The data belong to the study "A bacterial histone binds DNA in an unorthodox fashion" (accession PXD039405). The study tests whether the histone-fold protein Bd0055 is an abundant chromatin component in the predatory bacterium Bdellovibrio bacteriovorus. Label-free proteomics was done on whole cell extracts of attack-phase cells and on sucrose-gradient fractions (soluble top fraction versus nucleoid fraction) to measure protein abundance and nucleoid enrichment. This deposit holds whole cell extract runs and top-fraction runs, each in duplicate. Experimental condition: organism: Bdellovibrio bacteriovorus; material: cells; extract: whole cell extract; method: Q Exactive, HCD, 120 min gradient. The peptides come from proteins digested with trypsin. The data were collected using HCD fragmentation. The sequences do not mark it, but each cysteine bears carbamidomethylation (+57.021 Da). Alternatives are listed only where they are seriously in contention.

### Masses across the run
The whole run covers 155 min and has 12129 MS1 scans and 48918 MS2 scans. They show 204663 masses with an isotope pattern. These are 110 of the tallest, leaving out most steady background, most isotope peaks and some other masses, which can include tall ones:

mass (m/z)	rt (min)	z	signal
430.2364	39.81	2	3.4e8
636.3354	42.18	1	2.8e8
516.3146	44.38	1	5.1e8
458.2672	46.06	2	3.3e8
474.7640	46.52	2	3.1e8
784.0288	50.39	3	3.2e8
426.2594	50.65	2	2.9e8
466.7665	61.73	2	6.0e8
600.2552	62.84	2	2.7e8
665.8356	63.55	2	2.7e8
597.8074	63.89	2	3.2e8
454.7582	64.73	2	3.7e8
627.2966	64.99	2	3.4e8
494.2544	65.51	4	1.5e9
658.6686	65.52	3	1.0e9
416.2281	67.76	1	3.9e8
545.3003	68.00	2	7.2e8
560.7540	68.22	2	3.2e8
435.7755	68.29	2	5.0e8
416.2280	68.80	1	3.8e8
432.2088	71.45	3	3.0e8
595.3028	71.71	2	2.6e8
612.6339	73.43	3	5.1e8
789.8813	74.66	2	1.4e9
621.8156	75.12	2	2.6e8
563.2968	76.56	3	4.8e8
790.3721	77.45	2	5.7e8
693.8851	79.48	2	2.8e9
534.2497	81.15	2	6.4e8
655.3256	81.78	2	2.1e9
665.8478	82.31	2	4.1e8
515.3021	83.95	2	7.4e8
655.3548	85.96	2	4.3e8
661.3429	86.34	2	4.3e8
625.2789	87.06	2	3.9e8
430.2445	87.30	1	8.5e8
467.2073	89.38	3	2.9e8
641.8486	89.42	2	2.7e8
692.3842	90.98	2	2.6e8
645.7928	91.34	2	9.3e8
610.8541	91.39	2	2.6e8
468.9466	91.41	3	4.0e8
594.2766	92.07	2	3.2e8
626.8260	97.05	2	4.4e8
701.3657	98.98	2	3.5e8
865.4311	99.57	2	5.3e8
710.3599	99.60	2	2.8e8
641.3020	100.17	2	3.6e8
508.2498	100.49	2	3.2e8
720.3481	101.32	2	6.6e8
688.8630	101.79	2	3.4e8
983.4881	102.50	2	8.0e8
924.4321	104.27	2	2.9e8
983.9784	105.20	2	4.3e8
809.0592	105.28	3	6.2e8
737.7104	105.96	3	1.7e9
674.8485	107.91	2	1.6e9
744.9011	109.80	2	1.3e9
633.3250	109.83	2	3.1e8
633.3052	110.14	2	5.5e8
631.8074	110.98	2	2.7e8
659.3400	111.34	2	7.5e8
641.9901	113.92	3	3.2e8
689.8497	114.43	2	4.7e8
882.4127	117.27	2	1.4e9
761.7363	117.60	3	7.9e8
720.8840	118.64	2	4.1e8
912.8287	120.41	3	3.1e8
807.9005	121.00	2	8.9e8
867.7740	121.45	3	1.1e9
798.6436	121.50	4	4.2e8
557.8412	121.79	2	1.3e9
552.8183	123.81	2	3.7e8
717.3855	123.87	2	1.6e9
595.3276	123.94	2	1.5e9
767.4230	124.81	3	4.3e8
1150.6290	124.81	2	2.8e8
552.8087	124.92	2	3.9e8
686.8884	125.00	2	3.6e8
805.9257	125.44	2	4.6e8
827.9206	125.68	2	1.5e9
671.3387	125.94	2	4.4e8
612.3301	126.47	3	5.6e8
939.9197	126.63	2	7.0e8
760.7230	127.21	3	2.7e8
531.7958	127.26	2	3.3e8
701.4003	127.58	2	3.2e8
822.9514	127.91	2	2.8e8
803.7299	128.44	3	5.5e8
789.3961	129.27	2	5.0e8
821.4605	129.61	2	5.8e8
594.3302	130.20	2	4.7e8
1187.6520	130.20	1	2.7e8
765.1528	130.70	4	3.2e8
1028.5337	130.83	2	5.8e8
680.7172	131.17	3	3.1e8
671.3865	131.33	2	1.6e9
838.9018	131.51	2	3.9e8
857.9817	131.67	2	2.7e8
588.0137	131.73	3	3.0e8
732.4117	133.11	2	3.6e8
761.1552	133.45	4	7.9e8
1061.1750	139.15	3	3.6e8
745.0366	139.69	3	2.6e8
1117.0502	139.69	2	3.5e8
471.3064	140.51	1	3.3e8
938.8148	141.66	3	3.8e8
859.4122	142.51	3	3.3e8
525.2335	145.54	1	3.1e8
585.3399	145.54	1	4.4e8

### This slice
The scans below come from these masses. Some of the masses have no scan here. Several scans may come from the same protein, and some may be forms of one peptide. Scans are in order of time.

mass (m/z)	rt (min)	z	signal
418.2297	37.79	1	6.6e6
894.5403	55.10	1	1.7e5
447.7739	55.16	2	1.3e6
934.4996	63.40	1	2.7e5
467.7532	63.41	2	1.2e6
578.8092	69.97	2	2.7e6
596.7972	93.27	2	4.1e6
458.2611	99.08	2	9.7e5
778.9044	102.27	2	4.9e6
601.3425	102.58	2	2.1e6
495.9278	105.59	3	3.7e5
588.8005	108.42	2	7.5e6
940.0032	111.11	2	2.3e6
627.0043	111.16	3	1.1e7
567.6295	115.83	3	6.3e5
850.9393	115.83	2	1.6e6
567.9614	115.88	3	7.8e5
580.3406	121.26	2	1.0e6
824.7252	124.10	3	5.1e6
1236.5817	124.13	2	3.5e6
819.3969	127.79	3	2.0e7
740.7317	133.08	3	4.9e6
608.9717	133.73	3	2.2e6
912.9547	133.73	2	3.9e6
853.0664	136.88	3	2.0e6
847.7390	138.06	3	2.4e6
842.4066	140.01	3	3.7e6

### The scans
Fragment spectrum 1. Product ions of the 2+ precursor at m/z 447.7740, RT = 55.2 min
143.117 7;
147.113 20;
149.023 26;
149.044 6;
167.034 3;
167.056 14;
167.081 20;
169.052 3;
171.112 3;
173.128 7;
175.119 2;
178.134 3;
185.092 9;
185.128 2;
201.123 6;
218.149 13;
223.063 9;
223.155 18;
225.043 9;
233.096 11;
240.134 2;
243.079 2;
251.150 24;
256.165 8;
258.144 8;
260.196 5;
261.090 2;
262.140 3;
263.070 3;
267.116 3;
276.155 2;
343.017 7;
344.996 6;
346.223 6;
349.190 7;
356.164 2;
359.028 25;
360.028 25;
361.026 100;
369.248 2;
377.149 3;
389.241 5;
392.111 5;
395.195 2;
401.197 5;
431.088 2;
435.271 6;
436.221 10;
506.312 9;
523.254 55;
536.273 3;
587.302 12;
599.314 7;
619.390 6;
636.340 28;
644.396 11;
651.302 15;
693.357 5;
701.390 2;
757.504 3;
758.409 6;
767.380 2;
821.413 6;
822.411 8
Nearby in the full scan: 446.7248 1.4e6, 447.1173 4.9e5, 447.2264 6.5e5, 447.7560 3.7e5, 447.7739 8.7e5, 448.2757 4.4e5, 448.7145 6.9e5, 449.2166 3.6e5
Explained peaks: 147.11 (y1) | 276.16 (y2) | 389.24 (y3) | 644.40 (y6) | 251.15 (b2) | 435.27 (b4) | 506.31 (b5) | 619.39 (b6) | 258.14 (y2-H2O) | 346.22 (b3-H2O) | 223.16 (a2)
Ranking:
1. HLIAALEK | 0.99
Protein: Aldehyde dehydrogenase (aldH, Q6MKW1)
Another precursor seems to contribute: EMISSMAK [z=2] - 218.15 (y2) | 261.09 (b2) | 349.19 (y3) | 436.22 (y4) | 523.25 (y5) | 636.34 (y6) | 767.38 (y7)

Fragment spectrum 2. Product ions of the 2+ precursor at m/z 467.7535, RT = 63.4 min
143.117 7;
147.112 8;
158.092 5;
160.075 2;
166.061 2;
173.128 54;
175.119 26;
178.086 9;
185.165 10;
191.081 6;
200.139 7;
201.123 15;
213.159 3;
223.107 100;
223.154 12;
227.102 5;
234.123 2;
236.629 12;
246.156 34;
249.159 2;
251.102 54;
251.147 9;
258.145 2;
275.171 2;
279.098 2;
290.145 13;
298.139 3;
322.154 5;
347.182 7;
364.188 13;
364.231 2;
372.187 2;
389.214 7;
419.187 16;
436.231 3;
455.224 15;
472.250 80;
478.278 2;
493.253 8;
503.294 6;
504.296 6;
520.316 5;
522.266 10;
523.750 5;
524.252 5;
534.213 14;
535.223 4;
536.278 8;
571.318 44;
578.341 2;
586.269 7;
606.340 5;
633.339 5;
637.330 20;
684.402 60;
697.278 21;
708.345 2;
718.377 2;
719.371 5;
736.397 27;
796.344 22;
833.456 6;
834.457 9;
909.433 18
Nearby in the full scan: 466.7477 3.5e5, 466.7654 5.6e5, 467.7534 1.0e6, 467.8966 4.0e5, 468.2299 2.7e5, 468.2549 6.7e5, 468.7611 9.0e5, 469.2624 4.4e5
Explained peaks: 175.12 (y1) | 246.16 (y2) | 472.25 (y4) | 236.63 (y4^2) | 571.32 (y5) | 684.40 (y6) | 251.10 (b2) | 364.19 (b3) | 158.09 (y1-NH3) | 455.22 (y4-NH3) | 223.11 (a2) | 185.17 (internal IV-CO) | 213.16 (internal IV) | 227.10 (internal PE) | 298.14 (internal PEA)
Ranking:
1. SYIVPEAR | 0.98
Protein: Aldehyde dehydrogenase (aldH, Q6MKW1)
Another precursor seems to contribute: GANIHIVYDEDR [z=3] - 290.15 (y2) | 419.19 (y3) | 493.25 (b5) | 534.21 (y4) | 697.28 (y5) | 796.34 (y6) | 909.43 (y7)

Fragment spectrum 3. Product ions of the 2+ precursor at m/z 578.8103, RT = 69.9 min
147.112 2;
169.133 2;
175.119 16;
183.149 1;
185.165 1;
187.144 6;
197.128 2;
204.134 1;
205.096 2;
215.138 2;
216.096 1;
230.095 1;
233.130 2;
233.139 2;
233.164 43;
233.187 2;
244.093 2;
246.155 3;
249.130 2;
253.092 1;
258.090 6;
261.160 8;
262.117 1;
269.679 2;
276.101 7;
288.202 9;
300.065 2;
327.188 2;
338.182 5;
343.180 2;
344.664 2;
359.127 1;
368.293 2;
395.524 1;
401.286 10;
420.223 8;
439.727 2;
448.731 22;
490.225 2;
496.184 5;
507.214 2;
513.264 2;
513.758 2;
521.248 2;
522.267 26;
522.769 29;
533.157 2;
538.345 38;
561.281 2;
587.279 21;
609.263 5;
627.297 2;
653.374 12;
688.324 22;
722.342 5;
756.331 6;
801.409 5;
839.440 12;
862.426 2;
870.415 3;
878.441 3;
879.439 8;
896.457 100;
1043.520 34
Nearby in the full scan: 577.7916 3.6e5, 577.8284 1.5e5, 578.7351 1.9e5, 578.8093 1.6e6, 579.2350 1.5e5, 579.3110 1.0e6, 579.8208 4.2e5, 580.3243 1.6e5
Explained peaks: 175.12 (y1) | 288.20 (y2) | 401.29 (y3) | 538.35 (y4) | 653.37 (y5) | 327.19 (y5^2) | 839.44 (y7) | 420.22 (y7^2) | 896.46 (y8) | 448.73 (y8^2) | 1043.52 (y9) | 522.27 (y9^2) | 261.16 (b2) | 756.33 (b7) | 878.44 (y8-H2O) | 879.44 (y8-NH3) | 439.73 (y8-H2O^2) | 513.26 (y9-H2O^2) | 513.76 (y9-NH3^2) | 233.16 (a2) | 205.10 (internal FG) | 244.09 (internal GGE) | 253.09 (internal DH) | 262.12 (internal FGG) | 522.77 (y9^2 M+1)
Ranking:
1. IFGGEDHIIR | 0.99
Protein: Polyketide cyclase (Bd3652, Q6MHA0)

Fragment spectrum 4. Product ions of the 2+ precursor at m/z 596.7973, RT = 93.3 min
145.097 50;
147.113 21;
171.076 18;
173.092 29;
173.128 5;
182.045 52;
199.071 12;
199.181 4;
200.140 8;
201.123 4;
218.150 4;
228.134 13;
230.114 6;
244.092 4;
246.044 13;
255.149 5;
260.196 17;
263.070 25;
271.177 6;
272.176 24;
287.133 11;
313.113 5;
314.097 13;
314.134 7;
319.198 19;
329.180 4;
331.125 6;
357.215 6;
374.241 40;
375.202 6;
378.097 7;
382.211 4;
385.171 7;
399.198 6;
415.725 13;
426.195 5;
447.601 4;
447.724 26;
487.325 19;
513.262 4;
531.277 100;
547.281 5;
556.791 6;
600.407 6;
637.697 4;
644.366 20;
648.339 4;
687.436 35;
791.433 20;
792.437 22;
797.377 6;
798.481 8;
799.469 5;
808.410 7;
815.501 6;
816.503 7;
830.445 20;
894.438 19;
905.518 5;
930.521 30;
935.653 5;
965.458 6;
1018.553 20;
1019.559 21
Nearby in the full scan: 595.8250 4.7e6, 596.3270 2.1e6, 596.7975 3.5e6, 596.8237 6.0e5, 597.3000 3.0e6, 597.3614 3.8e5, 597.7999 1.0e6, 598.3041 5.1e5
Explained peaks: 147.11 (y1) | 260.20 (y2) | 374.24 (y3) | 487.33 (y4) | 600.41 (y5) | 687.44 (y6) | 815.50 (y7) | 930.52 (y8) | 263.07 (b2) | 378.10 (b3) | 357.22 (y3-NH3) | 798.48 (y7-NH3) | 199.07 (b2-CH4SO) | 314.10 (b3-CH4SO) | 313.11 (internal DQS-H2O) | 329.18 (internal QSL) | 331.13 (internal DQS)
Ranking:
1. DM(ox)DQSLINLK | 0.99
Protein: Polyketide cyclase (Bd3652, Q6MHA0)
Another precursor seems to contribute: TAGGLFIPDTAK [z=2] - 173.09 (b2) | 218.15 (y2) | 230.11 (b3) | 287.13 (b4) | 319.20 (y3) | 531.28 (y5) | 644.37 (y6) | 791.43 (y7) | 1018.55 (y10)

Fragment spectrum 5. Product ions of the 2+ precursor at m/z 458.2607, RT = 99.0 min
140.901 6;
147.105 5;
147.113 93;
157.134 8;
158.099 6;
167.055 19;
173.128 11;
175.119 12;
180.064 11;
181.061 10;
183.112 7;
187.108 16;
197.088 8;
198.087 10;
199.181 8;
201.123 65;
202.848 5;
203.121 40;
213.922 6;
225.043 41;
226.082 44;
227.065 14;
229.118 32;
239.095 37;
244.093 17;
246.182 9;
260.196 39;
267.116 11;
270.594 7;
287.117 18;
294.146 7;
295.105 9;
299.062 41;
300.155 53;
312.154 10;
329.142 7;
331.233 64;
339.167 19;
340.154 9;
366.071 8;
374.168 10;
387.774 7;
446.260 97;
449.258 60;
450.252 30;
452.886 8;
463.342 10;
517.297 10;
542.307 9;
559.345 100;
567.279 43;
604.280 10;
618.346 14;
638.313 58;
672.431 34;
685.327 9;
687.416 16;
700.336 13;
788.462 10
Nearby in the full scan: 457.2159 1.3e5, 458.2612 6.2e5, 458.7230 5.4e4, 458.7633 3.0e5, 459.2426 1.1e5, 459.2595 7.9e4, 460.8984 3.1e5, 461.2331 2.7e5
Explained peaks: 147.11 (y1) | 260.20 (y2) | 331.23 (y3) | 446.26 (y4) | 559.35 (y5) | 672.43 (y6) | 244.09 (b2) | 226.08 (b2-H2O) | 227.07 (b2-NH3) | 339.17 (b3-H2O) | 340.15 (b3-NH3) | 567.28 (b5-H2O) | 638.31 (b6-H2O) | 449.26 (prec-H2O^2) | 201.12 (internal DI-CO) | 229.12 (internal DI) | 300.16 (internal IDA)
Ranking:
1. QDIIDALK | 0.99
Protein: Aldehyde dehydrogenase (aldH, Q6MKW1)

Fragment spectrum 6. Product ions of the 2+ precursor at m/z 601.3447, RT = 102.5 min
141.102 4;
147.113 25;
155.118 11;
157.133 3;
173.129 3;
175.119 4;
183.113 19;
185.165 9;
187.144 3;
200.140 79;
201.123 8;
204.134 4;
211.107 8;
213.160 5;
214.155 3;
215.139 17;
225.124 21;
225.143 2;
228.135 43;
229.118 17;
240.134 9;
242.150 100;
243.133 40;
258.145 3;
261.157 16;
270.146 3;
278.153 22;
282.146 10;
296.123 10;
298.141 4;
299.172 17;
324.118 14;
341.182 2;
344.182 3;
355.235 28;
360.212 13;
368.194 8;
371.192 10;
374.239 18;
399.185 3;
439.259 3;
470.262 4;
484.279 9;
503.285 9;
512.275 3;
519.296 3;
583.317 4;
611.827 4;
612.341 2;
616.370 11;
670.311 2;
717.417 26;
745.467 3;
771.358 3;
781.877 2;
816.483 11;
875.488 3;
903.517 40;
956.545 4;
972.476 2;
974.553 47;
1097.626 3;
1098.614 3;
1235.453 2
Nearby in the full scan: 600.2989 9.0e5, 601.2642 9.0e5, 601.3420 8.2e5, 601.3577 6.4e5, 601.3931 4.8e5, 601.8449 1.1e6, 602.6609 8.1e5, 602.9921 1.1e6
Explained peaks: 147.11 (y1) | 204.13 (y2) | 261.16 (y3) | 374.24 (y4) | 503.29 (y5) | 616.37 (y6) | 717.42 (y7) | 816.48 (y8) | 903.52 (y9) | 974.55 (y10) | 228.14 (b2) | 299.17 (b3) | 956.55 (y10-H2O) | 211.11 (b2-NH3) | 282.15 (b3-NH3) | 368.19 (b4-H2O) | 200.14 (a2) | 173.13 (internal VT-CO) | 183.11 (internal VT-H2O) | 187.14 (internal TL-CO) | 201.12 (internal VT) | 215.14 (internal TL) | 225.12 (internal LE-H2O) | 240.13 (internal ASV-H2O) | 243.13 (internal LE) | 258.15 (internal ASV) | 344.18 (internal TLE)
Ranking:
1. NLASVTLELGGK | 0.99
Protein: Aldehyde dehydrogenase (aldH, Q6MKW1)

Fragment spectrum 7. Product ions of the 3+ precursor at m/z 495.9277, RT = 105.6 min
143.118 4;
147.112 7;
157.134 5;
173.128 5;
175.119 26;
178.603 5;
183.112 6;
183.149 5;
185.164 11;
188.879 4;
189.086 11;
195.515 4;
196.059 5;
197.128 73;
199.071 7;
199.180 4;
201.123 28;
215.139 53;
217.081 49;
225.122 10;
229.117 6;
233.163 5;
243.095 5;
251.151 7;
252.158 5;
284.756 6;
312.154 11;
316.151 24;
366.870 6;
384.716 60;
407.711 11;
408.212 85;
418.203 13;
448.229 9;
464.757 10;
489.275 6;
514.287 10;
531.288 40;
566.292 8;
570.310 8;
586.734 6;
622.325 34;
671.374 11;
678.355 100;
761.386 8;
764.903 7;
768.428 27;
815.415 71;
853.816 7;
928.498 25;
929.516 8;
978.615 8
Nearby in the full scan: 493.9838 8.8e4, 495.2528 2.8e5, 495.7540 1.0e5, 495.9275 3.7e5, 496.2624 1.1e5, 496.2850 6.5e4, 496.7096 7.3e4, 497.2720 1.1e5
Explained peaks: 175.12 (y1) | 418.20 (y3) | 531.29 (y4) | 678.36 (y5) | 815.42 (y6) | 408.21 (y6^2) | 928.50 (y7) | 464.76 (y7^2) | 514.29 (y8^2) | 622.33 (y10^2) | 225.12 (b2-H2O) | 312.15 (b3-H2O) | 215.14 (a2) | 173.13 (internal IS-CO) | 183.11 (internal IS-H2O) | 189.09 (internal SE-CO) | 199.07 (internal SE-H2O) | 201.12 (internal IS) | 217.08 (internal SE) | 229.12 (internal EV) | 251.15 (internal IH) | 316.15 (internal SEV)
Ranking:
1. EISEVIHFINER | 0.99
Protein: Aldehyde dehydrogenase (aldH, Q6MKW1)

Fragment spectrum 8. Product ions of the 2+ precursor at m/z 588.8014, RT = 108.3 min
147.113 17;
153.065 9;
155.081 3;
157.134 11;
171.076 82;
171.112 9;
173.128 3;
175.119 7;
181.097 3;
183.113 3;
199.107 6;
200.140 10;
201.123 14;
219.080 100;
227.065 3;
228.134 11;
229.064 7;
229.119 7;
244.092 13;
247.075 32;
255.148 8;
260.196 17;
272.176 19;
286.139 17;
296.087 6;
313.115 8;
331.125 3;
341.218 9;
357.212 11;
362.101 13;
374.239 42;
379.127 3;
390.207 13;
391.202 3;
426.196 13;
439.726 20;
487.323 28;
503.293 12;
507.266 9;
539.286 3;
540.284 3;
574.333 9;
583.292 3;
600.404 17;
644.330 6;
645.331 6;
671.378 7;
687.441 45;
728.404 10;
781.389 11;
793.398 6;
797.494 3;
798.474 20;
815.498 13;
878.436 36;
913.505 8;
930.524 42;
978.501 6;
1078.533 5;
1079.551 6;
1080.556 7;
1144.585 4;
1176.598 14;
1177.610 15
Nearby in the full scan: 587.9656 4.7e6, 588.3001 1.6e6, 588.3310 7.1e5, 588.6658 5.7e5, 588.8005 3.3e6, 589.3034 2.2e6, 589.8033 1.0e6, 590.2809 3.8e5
Compared with scan 4, this peptide measures about 15.99 Da lighter. Recurring here: that scan's y1, y2, y3, y4, y5, y6, y7 and y8. Moved by the same mass: scan 4's b2 to 247.08, b3 to 362.10.
Explained peaks: 147.11 (y1) | 260.20 (y2) | 374.24 (y3) | 487.32 (y4) | 600.40 (y5) | 687.44 (y6) | 815.50 (y7) | 930.52 (y8) | 247.08 (b2) | 362.10 (b3) | 357.21 (y3-NH3) | 797.49 (y7-H2O) | 798.47 (y7-NH3) | 913.51 (y8-NH3) | 229.06 (b2-H2O) | 219.08 (a2) | 1176.60 (prec) | 173.13 (internal SL-CO) | 183.11 (internal SL-H2O) | 200.14 (internal IN-CO) | 201.12 (internal SL) | 228.13 (internal IN) | 244.09 (internal DQ) | 313.12 (internal DQS-H2O) | 331.13 (internal DQS) | 341.22 (internal LIN) | 1177.61 (prec M+1)
Ranking:
1. DMDQSLINLK | 0.99
Protein: Polyketide cyclase (Bd3652, Q6MHA0)

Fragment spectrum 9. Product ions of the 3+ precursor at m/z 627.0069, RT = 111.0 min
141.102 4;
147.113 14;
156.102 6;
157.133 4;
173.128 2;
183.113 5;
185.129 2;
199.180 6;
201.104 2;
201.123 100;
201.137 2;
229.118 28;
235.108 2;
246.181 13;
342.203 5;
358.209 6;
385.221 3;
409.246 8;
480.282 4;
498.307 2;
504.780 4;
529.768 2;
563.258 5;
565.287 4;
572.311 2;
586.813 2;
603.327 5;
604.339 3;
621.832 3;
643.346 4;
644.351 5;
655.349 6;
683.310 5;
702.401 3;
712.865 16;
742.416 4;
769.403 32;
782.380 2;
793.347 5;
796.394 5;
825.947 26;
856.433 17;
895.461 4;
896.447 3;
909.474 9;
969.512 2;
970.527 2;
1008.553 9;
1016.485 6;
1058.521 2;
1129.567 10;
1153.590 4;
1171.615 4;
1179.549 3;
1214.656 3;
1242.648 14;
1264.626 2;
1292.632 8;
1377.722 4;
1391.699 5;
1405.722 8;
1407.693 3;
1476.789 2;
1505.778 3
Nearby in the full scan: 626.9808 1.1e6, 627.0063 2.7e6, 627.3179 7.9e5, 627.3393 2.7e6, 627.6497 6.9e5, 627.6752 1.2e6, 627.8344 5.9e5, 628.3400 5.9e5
Explained peaks: 147.11 (y1) | 246.18 (y2) | 409.25 (y3) | 480.28 (y4) | 643.35 (y5) | 742.42 (y6) | 1153.59 (y10) | 655.35 (y11^2) | 712.87 (y12^2) | 769.40 (y13^2) | 825.95 (y14^2) | 229.12 (b2) | 342.20 (b3) | 1407.69 (y12-NH3) | 201.12 (a2) | 235.11 (internal YA) | 385.22 (internal IDR) | 498.31 (internal IIDR)
Ranking:
1. DIIIDRPQADVYAYVK | 0.99
Protein: Polyketide cyclase (Bd3652, Q6MHA0)

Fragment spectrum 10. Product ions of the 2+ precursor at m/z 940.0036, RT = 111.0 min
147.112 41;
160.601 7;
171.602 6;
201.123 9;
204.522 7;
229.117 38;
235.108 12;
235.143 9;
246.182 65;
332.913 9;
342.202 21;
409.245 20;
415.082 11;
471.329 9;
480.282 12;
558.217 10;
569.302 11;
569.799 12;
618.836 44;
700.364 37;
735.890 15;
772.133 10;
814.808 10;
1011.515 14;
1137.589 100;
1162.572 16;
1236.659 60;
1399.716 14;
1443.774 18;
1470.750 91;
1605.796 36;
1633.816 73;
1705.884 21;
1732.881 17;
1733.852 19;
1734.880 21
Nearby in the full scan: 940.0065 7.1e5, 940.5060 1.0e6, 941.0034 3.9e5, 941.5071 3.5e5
Same neutral mass as scan 9, at another charge and at about the same time. The peaks in common include scan 9's b2, b3, y1, y2, y3 and y4.
Explained peaks: 147.11 (y1) | 246.18 (y2) | 409.25 (y3) | 480.28 (y4) | 229.12 (b2) | 342.20 (b3) | 1137.59 (b10) | 569.30 (b10^2) | 1236.66 (b11) | 618.84 (b11^2) | 1399.72 (b12) | 700.36 (b12^2) | 1470.75 (b13) | 735.89 (b13^2) | 1633.82 (b14) | 1732.88 (b15) | 201.12 (a2) | 235.11 (internal YA) | 569.80 (b10^2 M+1)
Ranking:
1. DIIIDRPQADVYAYVK | 0.99
Protein: Polyketide cyclase (Bd3652, Q6MHA0)

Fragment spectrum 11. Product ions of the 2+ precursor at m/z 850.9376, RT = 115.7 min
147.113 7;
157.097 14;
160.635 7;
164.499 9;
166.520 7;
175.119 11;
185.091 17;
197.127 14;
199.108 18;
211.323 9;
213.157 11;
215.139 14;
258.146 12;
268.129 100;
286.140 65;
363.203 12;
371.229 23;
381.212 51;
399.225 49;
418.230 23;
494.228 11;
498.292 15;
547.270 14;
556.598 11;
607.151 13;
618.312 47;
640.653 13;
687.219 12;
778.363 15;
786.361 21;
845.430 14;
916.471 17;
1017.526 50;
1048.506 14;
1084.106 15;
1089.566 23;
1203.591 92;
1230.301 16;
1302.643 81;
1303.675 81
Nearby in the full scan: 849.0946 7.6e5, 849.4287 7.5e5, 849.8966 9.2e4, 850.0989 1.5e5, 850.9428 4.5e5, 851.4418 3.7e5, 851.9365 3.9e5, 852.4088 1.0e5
Explained peaks: 147.11 (y1) | 418.23 (y4) | 547.27 (y5) | 618.31 (y6) | 845.43 (y8) | 916.47 (y9) | 1017.53 (y10) | 1203.59 (y12) | 1302.64 (y13) | 185.09 (b2) | 286.14 (b3) | 399.23 (b4) | 498.29 (b5) | 268.13 (b3-H2O) | 381.21 (b4-H2O) | 157.10 (a2) | 258.15 (a3) | 371.23 (a4) | 197.13 (internal TI-H2O) | 199.11 (internal PT) | 215.14 (internal TI)
Ranking:
1. SPTIVDATANLAEAAEK | 0.99
Protein: Aldehyde dehydrogenase (aldH, Q6MKW1)

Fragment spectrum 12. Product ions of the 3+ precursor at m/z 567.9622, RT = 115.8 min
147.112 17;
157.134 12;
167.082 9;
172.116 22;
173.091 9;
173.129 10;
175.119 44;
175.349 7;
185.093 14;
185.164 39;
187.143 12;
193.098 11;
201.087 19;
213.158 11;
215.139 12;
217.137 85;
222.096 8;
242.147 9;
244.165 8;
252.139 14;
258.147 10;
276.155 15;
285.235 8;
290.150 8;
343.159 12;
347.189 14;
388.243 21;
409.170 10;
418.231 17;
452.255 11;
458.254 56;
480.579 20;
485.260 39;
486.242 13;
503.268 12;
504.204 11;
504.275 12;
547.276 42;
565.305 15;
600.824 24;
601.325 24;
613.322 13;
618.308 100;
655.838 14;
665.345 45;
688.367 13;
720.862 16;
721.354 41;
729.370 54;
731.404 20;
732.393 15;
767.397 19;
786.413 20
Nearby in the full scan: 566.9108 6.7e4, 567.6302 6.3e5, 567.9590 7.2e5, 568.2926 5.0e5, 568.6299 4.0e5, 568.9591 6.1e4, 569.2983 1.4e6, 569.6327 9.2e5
Explained peaks: 147.11 (y1) | 276.16 (y2) | 347.19 (y3) | 418.23 (y4) | 547.28 (y5) | 618.31 (y6) | 731.40 (y7) | 185.09 (b2) | 613.32 (b6) | 167.08 (b2-H2O) | 767.40 (b8-H2O) | 258.15 (a3)
Ranking:
1. SPTIVDATANLAEAAEK with an M+1 precursor | 0.99
Protein: Aldehyde dehydrogenase (aldH, Q6MKW1)

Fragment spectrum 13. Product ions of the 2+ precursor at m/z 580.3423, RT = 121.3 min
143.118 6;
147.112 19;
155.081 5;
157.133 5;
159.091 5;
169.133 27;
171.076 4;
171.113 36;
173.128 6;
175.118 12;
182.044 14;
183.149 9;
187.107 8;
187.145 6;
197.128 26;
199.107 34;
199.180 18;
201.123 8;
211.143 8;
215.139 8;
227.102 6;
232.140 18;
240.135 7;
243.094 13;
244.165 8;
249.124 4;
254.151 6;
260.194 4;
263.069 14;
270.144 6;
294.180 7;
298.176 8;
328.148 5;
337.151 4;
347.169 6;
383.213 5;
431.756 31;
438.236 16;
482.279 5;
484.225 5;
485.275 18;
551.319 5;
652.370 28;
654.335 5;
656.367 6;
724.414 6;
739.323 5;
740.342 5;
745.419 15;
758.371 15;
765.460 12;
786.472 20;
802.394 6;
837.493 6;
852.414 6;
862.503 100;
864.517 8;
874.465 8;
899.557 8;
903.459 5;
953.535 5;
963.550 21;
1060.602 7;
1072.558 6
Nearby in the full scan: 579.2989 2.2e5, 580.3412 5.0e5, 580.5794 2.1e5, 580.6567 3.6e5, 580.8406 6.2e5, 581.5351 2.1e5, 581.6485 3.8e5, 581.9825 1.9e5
Explained peaks: 147.11 (y1) | 438.24 (y4) | 551.32 (y5) | 652.37 (y6) | 765.46 (y7) | 862.50 (y8) | 431.76 (y8^2) | 963.55 (y9) | 482.28 (y9^2) | 1060.60 (y10) | 197.13 (b2) | 298.18 (b3) | 169.13 (a2)
Ranking:
1. VPTPLTLFGSK | 0.99
Protein: Aldehyde dehydrogenase (aldH, Q6MKW1)

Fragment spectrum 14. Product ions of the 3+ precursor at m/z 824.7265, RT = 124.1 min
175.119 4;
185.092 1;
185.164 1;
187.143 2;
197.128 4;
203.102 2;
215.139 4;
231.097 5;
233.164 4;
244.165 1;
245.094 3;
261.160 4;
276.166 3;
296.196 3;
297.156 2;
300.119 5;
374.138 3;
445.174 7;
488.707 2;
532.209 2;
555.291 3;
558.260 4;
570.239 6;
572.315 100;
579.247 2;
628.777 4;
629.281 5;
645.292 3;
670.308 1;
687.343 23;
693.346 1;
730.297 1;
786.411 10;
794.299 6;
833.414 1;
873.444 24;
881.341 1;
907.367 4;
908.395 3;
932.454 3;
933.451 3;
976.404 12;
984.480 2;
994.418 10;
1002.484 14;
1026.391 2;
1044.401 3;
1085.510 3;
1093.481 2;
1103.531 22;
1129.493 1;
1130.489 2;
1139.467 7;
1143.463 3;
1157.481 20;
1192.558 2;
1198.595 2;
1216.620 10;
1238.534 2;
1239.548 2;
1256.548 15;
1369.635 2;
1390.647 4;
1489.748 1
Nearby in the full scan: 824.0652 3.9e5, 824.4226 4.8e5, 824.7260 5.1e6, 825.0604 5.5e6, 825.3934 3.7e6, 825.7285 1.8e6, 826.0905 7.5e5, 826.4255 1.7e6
Explained peaks: 175.12 (y1) | 276.17 (y2) | 572.32 (y5) | 687.34 (y6) | 786.41 (y7) | 873.44 (y8) | 1002.48 (y9) | 1103.53 (y10) | 1216.62 (y11) | 558.26 (b5) | 645.29 (b6) | 994.42 (b9) | 1157.48 (b10) | 1256.55 (b11) | 1369.64 (b12) | 555.29 (y5-NH3) | 984.48 (y9-H2O) | 976.40 (b9-H2O) | 1093.48 (b10-CH4SO) | 1139.47 (b10-H2O) | 1192.56 (b11-CH4SO) | 1238.53 (b11-H2O) | 1129.49 (a10) | 187.14 (internal IT-CO) | 197.13 (internal IT-H2O) | 203.10 (internal TE-CO) | 215.14 (internal IT) | 231.10 (internal TE) | 245.09 (internal PM(ox)) | 297.16 (internal PAQ) | 374.14 (internal PM(ox)E) | 445.17 (internal PM(ox)EA) | 532.21 (internal PM(ox)EAS)
Ranking:
1. IPM(ox)EASFDSYVITESVDPAQTR | 0.99
Protein: Polyketide cyclase (Bd3652, Q6MHA0)

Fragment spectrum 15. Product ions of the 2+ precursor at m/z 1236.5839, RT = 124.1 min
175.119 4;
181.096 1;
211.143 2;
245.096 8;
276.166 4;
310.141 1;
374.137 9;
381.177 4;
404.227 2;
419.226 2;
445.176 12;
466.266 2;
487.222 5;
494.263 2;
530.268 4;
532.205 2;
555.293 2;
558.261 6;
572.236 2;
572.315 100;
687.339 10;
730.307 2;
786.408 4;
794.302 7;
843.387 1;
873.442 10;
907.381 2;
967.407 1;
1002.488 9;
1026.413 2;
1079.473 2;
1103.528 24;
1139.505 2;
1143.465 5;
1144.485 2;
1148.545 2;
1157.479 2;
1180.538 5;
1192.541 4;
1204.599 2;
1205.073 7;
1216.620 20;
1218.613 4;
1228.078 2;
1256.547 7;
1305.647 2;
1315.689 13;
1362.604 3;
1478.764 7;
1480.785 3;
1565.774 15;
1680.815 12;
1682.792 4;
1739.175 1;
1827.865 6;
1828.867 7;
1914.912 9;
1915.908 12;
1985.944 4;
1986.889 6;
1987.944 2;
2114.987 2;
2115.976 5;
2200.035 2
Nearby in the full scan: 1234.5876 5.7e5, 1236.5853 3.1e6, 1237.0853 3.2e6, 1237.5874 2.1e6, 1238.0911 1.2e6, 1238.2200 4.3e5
The same neutral mass as scan 14, in a different charge state and at about the same time. Recurring here: that scan's y2, y5, y6, y7, y8, y9, y10 and y11.
Explained peaks: 175.12 (y1) | 276.17 (y2) | 404.23 (y3) | 572.32 (y5) | 687.34 (y6) | 786.41 (y7) | 873.44 (y8) | 1002.49 (y9) | 1103.53 (y10) | 1216.62 (y11) | 1315.69 (y12) | 1478.76 (y13) | 1565.77 (y14) | 1680.82 (y15) | 1827.87 (y16) | 1914.91 (y17) | 1985.94 (y18) | 2114.99 (y19) | 211.14 (b2) | 487.22 (b4) | 558.26 (b5) | 907.38 (b8) | 1157.48 (b10) | 1256.55 (b11) | 555.29 (y5-NH3) | 494.26 (b5-CH4SO) | 843.39 (b8-CH4SO) | 1228.08 (prec-NH3^2) | 245.10 (internal PM(ox)) | 374.14 (internal PM(ox)E) | 445.18 (internal PM(ox)EA) | 532.21 (internal PM(ox)EAS) | 1828.87 (y16 M+1) | 1915.91 (y17 M+1)
Ranking:
1. IPM(ox)EASFDSYVITESVDPAQTR | 0.99
Protein: Polyketide cyclase (Bd3652, Q6MHA0)

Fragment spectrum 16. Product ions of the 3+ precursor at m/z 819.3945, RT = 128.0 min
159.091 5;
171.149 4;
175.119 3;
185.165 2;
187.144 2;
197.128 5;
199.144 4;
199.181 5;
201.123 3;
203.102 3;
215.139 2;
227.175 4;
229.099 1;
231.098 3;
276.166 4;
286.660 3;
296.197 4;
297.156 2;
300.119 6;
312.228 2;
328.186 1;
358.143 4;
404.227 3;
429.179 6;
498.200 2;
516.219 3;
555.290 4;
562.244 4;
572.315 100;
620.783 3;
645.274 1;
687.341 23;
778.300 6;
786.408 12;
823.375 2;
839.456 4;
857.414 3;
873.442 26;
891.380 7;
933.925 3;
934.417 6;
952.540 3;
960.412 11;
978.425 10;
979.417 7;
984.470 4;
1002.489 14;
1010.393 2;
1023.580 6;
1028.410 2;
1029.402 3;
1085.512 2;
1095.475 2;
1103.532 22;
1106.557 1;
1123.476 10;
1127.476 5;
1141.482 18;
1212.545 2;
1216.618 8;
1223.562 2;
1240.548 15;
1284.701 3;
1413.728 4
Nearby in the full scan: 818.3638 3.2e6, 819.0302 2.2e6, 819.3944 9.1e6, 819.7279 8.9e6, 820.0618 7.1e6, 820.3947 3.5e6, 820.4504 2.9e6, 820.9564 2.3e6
Relative to scan 15, this peptide measures about 15.99 Da lighter. Recurring here: that scan's y3, y5, y6, y7, y8, y9, y10 and y11. Shifted by that mass: scan 15's b8 to 891.38, b10 to 1141.48, b11 to 1240.55.
Explained peaks: 175.12 (y1) | 276.17 (y2) | 404.23 (y3) | 572.32 (y5) | 286.66 (y5^2) | 687.34 (y6) | 786.41 (y7) | 873.44 (y8) | 1002.49 (y9) | 1103.53 (y10) | 1216.62 (y11) | 891.38 (b8) | 978.43 (b9) | 1141.48 (b10) | 1240.55 (b11) | 555.29 (y5-NH3) | 984.47 (y9-H2O) | 1085.51 (y10-H2O) | 960.41 (b9-H2O) | 1123.48 (b10-H2O) | 187.14 (internal IT-CO) | 197.13 (internal IT-H2O) | 203.10 (internal TE-CO) | 215.14 (internal IT) | 229.10 (internal PM) | 231.10 (internal TE) | 297.16 (internal PAQ) | 358.14 (internal PME) | 429.18 (internal PMEA)
Ranking:
1. IPMEASFDSYVITESVDPAQTR | 0.99
Protein: Polyketide cyclase (Bd3652, Q6MHA0)

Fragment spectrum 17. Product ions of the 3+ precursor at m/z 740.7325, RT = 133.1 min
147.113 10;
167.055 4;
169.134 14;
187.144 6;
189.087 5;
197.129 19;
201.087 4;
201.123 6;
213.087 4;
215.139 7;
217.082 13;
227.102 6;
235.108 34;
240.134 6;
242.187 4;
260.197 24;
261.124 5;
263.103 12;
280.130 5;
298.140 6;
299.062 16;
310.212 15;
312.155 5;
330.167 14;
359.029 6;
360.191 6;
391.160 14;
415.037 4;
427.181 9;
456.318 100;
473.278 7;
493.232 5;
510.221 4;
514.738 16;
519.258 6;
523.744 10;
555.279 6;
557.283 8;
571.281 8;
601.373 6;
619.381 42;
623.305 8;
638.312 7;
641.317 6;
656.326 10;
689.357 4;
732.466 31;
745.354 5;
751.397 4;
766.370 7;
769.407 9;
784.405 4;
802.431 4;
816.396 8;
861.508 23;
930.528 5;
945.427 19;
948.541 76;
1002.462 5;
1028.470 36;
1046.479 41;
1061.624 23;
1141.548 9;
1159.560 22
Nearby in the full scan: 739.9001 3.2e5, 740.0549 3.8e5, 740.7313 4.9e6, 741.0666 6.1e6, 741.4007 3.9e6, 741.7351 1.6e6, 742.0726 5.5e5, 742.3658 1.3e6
Explained peaks: 147.11 (y1) | 260.20 (y2) | 456.32 (y4) | 619.38 (y5) | 732.47 (y6) | 861.51 (y7) | 948.54 (y8) | 1061.62 (y9) | 263.10 (b2) | 391.16 (b3) | 519.26 (b4) | 745.35 (b6) | 816.40 (b7) | 945.43 (b8) | 1046.48 (b9) | 523.74 (b9^2) | 1159.56 (b10) | 242.19 (y2-H2O) | 930.53 (y8-H2O) | 1028.47 (b9-H2O) | 514.74 (b9-H2O^2) | 1141.55 (b10-H2O) | 571.28 (b10-H2O^2) | 235.11 (a2) | 169.13 (internal PV-CO) | 187.14 (internal TL-CO) | 189.09 (internal SE-CO) | 197.13 (internal PV) | 201.09 (internal EA) | 201.12 (internal LS) | 215.14 (internal TL) | 217.08 (internal SE) | 227.10 (internal PE) | 261.12 (internal YP) | 280.13 (internal PEA-H2O) | 298.14 (internal PEA) | 310.21 (internal PVL) | 312.16 (internal LSE-H2O) | 330.17 (internal LSE) | 360.19 (internal YPV) | 427.18 (internal PEAE) | 473.28 (internal IYPV) | 493.23 (internal SEIY) | 641.32 (internal PEAETL)
Ranking:
1. DFQKPEAETLLSEIYPVLK | 0.99
Protein: Aldehyde dehydrogenase (aldH, Q6MKW1)

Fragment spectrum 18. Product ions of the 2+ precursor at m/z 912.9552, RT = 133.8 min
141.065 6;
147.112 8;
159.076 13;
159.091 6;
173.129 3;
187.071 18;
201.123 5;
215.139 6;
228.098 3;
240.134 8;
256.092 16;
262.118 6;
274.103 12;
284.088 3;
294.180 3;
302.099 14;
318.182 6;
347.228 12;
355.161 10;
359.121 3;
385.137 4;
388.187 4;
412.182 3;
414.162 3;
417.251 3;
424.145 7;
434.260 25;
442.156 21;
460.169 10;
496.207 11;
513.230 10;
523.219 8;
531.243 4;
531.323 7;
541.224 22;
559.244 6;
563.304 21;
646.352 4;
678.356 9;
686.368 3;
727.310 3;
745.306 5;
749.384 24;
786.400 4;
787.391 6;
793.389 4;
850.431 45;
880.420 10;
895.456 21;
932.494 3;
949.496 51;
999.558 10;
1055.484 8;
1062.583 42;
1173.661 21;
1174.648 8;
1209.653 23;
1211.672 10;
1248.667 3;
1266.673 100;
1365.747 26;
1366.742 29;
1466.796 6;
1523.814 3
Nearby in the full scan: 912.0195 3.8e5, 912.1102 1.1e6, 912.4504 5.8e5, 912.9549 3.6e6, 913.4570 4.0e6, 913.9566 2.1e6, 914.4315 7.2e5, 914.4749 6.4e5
Explained peaks: 147.11 (y1) | 347.23 (y3) | 434.26 (y4) | 563.30 (y5) | 749.38 (y6) | 850.43 (y7) | 949.50 (y8) | 1062.58 (y9) | 1209.65 (y10) | 1266.67 (y11) | 1365.75 (y12) | 1466.80 (y13) | 1523.81 (y14) | 187.07 (b2) | 302.10 (b3) | 359.12 (b4) | 460.17 (b5) | 1248.67 (y11-H2O) | 284.09 (b3-H2O) | 442.16 (b5-H2O) | 541.22 (b6-H2O) | 159.08 (a2) | 274.10 (a3) | 173.13 (internal TV-CO) | 201.12 (internal TV) | 318.18 (internal GFI) | 417.25 (internal VGFI) | 159.09 (imm W) | 1366.74 (y12 M+1)
Ranking:
1. GEDGTVGFIVTWESSLK | 0.99
Protein: Polyketide cyclase (Bd3652, Q6MHA0)

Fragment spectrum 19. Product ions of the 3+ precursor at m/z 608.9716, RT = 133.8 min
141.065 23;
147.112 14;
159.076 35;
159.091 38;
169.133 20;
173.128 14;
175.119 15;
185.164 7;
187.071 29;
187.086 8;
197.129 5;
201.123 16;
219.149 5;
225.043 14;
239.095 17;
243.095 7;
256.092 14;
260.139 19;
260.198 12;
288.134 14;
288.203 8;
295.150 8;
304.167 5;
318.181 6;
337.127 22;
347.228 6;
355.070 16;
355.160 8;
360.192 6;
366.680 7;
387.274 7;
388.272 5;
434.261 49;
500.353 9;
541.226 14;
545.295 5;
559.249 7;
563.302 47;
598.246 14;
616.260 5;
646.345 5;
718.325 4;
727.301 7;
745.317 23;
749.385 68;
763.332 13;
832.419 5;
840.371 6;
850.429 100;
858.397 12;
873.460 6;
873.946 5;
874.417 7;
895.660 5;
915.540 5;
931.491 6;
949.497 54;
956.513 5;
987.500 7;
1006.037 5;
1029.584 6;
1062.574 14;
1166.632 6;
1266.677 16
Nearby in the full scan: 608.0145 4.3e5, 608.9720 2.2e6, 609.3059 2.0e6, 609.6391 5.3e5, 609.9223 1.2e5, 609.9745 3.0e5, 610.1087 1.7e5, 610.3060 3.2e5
Same neutral mass as scan 18, at another charge and at about the same time. Shared peaks include that scan's y3, y4, y5, y6, y7, y8, y9 and y11.
Explained peaks: 147.11 (y1) | 260.20 (y2) | 347.23 (y3) | 434.26 (y4) | 563.30 (y5) | 749.39 (y6) | 850.43 (y7) | 949.50 (y8) | 1062.57 (y9) | 1266.68 (y11) | 187.07 (b2) | 616.26 (b7) | 763.33 (b8) | 545.30 (y5-H2O) | 366.68 (y6-NH3^2) | 832.42 (y7-H2O) | 931.49 (y8-H2O) | 541.23 (b6-H2O) | 598.25 (b7-H2O) | 745.32 (b8-H2O) | 858.40 (b9-H2O) | 159.08 (a2) | 173.13 (internal TV-CO) | 201.12 (internal TV) | 260.14 (internal TW-CO) | 288.13 (internal TW) | 304.17 (internal VGF) | 318.18 (internal GFI) | 159.09 (imm W)
Ranking:
1. GEDGTVGFIVTWESSLK | 0.99
Protein: Polyketide cyclase (Bd3652, Q6MHA0)
Another precursor seems to contribute: VKDDSESLLLPVYMGVEHNAASWLVLR [z=5] - 175.12 (y1) | 288.20 (y2) | 387.27 (y3) | 500.35 (y4) | 874.42 (b8) | 915.54 (y8) | 987.50 (b9) | 1029.58 (y9)

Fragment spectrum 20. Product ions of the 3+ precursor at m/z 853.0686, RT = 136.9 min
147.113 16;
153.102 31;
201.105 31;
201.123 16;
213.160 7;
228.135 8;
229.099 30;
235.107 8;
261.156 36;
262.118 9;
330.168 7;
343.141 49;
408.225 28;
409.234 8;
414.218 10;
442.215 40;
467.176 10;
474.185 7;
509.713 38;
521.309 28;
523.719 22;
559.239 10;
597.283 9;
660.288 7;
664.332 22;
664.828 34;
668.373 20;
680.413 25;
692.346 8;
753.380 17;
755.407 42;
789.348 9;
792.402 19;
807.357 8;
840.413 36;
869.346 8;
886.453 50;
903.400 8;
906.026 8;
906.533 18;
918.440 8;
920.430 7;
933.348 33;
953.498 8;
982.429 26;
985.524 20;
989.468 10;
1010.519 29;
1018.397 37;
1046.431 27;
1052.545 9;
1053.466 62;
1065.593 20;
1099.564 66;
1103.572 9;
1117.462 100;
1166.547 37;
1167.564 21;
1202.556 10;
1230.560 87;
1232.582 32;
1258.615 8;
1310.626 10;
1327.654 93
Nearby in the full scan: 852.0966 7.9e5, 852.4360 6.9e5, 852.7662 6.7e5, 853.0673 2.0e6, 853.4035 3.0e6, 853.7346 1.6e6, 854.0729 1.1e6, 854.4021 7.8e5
Explained peaks: 147.11 (y1) | 261.16 (y2) | 408.23 (y3) | 521.31 (y4) | 668.37 (y5) | 755.41 (y6) | 886.45 (y7) | 985.52 (y8) | 1099.56 (y9) | 1327.65 (y11) | 664.33 (y11^2) | 201.12 (b2) | 933.35 (b8) | 467.18 (b8^2) | 1046.43 (b9) | 523.72 (b9^2) | 1117.46 (b10) | 559.24 (b10^2) | 1230.56 (b11) | 1310.63 (y11-NH3) | 869.35 (b8-CH4SO) | 982.43 (b9-CH4SO) | 1053.47 (b10-CH4SO) | 1166.55 (b11-CH4SO) | 1202.56 (a11) | 201.11 (internal PM-CO) | 229.10 (internal PM) | 235.11 (internal SF) | 262.12 (internal FN) | 442.22 (internal PMNV) | 660.29 (internal PMNVMS) | 664.83 (y11^2 M+1)
Ranking:
1. VTM(ox)GM(ox)HDELAIPMNVMSFLFNK | 0.99
Protein: Polyketide cyclase (Bd3652, Q6MHA0)

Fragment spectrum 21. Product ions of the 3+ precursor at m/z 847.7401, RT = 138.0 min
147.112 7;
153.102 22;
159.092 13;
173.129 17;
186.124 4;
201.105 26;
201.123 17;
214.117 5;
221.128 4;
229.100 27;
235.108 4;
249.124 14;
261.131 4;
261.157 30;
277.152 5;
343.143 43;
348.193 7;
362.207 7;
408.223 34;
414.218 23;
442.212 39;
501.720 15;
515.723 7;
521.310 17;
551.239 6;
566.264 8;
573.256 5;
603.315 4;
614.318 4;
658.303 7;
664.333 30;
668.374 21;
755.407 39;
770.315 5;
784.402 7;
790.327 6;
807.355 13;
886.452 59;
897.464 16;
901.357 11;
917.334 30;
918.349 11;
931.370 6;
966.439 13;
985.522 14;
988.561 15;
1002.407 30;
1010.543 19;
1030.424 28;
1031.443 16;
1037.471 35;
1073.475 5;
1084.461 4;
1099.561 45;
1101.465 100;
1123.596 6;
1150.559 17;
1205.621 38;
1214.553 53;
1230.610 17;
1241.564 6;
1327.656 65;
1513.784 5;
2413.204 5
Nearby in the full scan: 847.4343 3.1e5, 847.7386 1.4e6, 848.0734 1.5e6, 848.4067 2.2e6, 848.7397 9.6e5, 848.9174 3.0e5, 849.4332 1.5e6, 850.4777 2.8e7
Relative to scan 20, this peptide measures about 15.99 Da lighter. Shared peaks include that scan's y4, y5, y6, y7, y8, y9, y11 and y11^2. Shifted by that mass, divided by the ion's charge: that scan's b9 to 1030.42, b9^2 to 515.72, b10 to 1101.47, b10^2 to 551.24, b11 to 1214.55.
Explained peaks: 147.11 (y1) | 261.16 (y2) | 408.22 (y3) | 521.31 (y4) | 668.37 (y5) | 755.41 (y6) | 886.45 (y7) | 985.52 (y8) | 1099.56 (y9) | 1230.61 (y10) | 1327.66 (y11) | 664.33 (y11^2) | 201.12 (b2) | 917.33 (b8) | 1030.42 (b9) | 515.72 (b9^2) | 1101.47 (b10) | 551.24 (b10^2) | 1214.55 (b11) | 966.44 (b9-CH4SO) | 1037.47 (b10-CH4SO) | 1150.56 (b11-CH4SO) | 173.13 (a2) | 1073.48 (a10) | 186.12 (internal NV-CO) | 201.11 (internal PM-CO) | 214.12 (internal NV) | 229.10 (internal PM) | 235.11 (internal SF) | 343.14 (internal PMN) | 348.19 (internal SFL) | 442.21 (internal PMNV) | 573.26 (internal PMNVM)
Ranking:
1. VTMGM(ox)HDELAIPMNVMSFLFNK | 0.55
2. VTM(ox)GMHDELAIPMNVMSFLFNK | 0.45
Protein: Polyketide cyclase (Bd3652, Q6MHA0)

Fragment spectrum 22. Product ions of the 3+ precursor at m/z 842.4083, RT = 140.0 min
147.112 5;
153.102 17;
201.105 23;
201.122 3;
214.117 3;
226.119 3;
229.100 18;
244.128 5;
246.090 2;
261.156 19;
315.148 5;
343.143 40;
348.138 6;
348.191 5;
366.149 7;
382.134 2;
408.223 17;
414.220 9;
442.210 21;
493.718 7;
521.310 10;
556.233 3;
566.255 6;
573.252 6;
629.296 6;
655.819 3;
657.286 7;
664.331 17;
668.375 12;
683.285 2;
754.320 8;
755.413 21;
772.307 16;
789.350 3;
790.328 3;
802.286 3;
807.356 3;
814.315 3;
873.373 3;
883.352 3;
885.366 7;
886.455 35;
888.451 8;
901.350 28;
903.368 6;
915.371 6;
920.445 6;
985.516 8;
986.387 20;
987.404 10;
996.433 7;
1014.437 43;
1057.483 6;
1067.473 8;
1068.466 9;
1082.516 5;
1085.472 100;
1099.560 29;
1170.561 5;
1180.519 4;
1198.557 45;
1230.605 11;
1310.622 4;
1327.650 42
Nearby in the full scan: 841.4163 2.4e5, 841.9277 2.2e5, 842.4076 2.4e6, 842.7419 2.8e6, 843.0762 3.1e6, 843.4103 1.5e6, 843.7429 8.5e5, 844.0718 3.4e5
Relative to scan 20, this peptide measures about 31.98 Da lighter. Shared peaks include scan 20's y4, y5, y6, y7, y8, y9, y11 and y11^2. Shifted by that mass: that scan's b8 to 901.35, b9 to 1014.44, b10 to 1085.47, b11 to 1198.56.
Explained peaks: 147.11 (y1) | 261.16 (y2) | 408.22 (y3) | 521.31 (y4) | 668.38 (y5) | 755.41 (y6) | 886.46 (y7) | 985.52 (y8) | 1099.56 (y9) | 1230.61 (y10) | 1327.65 (y11) | 664.33 (y11^2) | 201.12 (b2) | 657.29 (b6) | 772.31 (b7) | 901.35 (b8) | 1014.44 (b9) | 1085.47 (b10) | 1198.56 (b11) | 244.13 (y2-NH3) | 1310.62 (y11-NH3) | 655.82 (y11-NH3^2) | 883.35 (b8-H2O) | 996.43 (b9-H2O) | 1067.47 (b10-H2O) | 1057.48 (a10) | 1170.56 (a11) | 201.11 (internal PM-CO) | 214.12 (internal NV) | 229.10 (internal PM) | 246.09 (internal MN) | 343.14 (internal PMN) | 348.14 (internal MSF-H2O) | 348.19 (internal SFL) | 366.15 (internal MSF) | 382.13 (internal HDE) | 442.21 (internal PMNV) | 573.25 (internal PMNVM)
Ranking:
1. VTMGMHDELAIPMNVMSFLFNK | 0.99
Protein: Polyketide cyclase (Bd3652, Q6MHA0)

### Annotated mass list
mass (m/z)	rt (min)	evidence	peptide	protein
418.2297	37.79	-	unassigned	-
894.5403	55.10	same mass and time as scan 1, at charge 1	HLIAALEK	aldH
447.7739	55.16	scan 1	HLIAALEK	aldH
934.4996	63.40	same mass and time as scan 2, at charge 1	SYIVPEAR	aldH
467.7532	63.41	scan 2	SYIVPEAR	aldH
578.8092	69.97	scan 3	IFGGEDHIIR	Polyketide cyclase (Q6MHA0)
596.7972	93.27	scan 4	DM(ox)DQSLINLK	Polyketide cyclase (Q6MHA0)
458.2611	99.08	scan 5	QDIIDALK	aldH
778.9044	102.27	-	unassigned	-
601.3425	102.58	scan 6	NLASVTLELGGK	aldH
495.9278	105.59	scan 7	EISEVIHFINER	aldH
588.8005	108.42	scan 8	DMDQSLINLK	Polyketide cyclase (Q6MHA0)
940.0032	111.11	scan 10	DIIIDRPQADVYAYVK	Polyketide cyclase (Q6MHA0)
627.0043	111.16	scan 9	DIIIDRPQADVYAYVK	Polyketide cyclase (Q6MHA0)
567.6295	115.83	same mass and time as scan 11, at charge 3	SPTIVDATANLAEAAEK	aldH
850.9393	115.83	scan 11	SPTIVDATANLAEAAEK	aldH
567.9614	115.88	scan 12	SPTIVDATANLAEAAEK with an M+1 precursor	aldH
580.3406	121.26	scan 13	VPTPLTLFGSK	aldH
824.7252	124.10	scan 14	IPM(ox)EASFDSYVITESVDPAQTR	Polyketide cyclase (Q6MHA0)
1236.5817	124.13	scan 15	IPM(ox)EASFDSYVITESVDPAQTR	Polyketide cyclase (Q6MHA0)
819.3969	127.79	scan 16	IPMEASFDSYVITESVDPAQTR	Polyketide cyclase (Q6MHA0)
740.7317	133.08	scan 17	DFQKPEAETLLSEIYPVLK	aldH
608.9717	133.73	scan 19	GEDGTVGFIVTWESSLK	Polyketide cyclase (Q6MHA0)
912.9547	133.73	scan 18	GEDGTVGFIVTWESSLK	Polyketide cyclase (Q6MHA0)
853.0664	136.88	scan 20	VTM(ox)GM(ox)HDELAIPMNVMSFLFNK	Polyketide cyclase (Q6MHA0)
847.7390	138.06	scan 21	VTMGM(ox)HDELAIPMNVMSFLFNK (site uncertain)	Polyketide cyclase (Q6MHA0)
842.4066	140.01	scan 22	VTMGMHDELAIPMNVMSFLFNK	Polyketide cyclase (Q6MHA0)

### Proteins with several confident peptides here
- Scans 1, 2, 5, 6, 7, 11, 12, 13 and 17: 8 peptides of Aldehyde dehydrogenase (aldH, Q6MKW1). These scans cover residues 40-47, 49-67, 85-103, 201-229, 261-268 and 353-364 of its 467 residues.
- Scans 3, 4, 8, 9, 10, 14, 15, 16, 18, 19, 20, 21 and 22: 6 peptides of Polyketide cyclase (Bd3652, Q6MHA0). These scans cover residues 31-46, 70-86 and 112-175 of its 181 residues.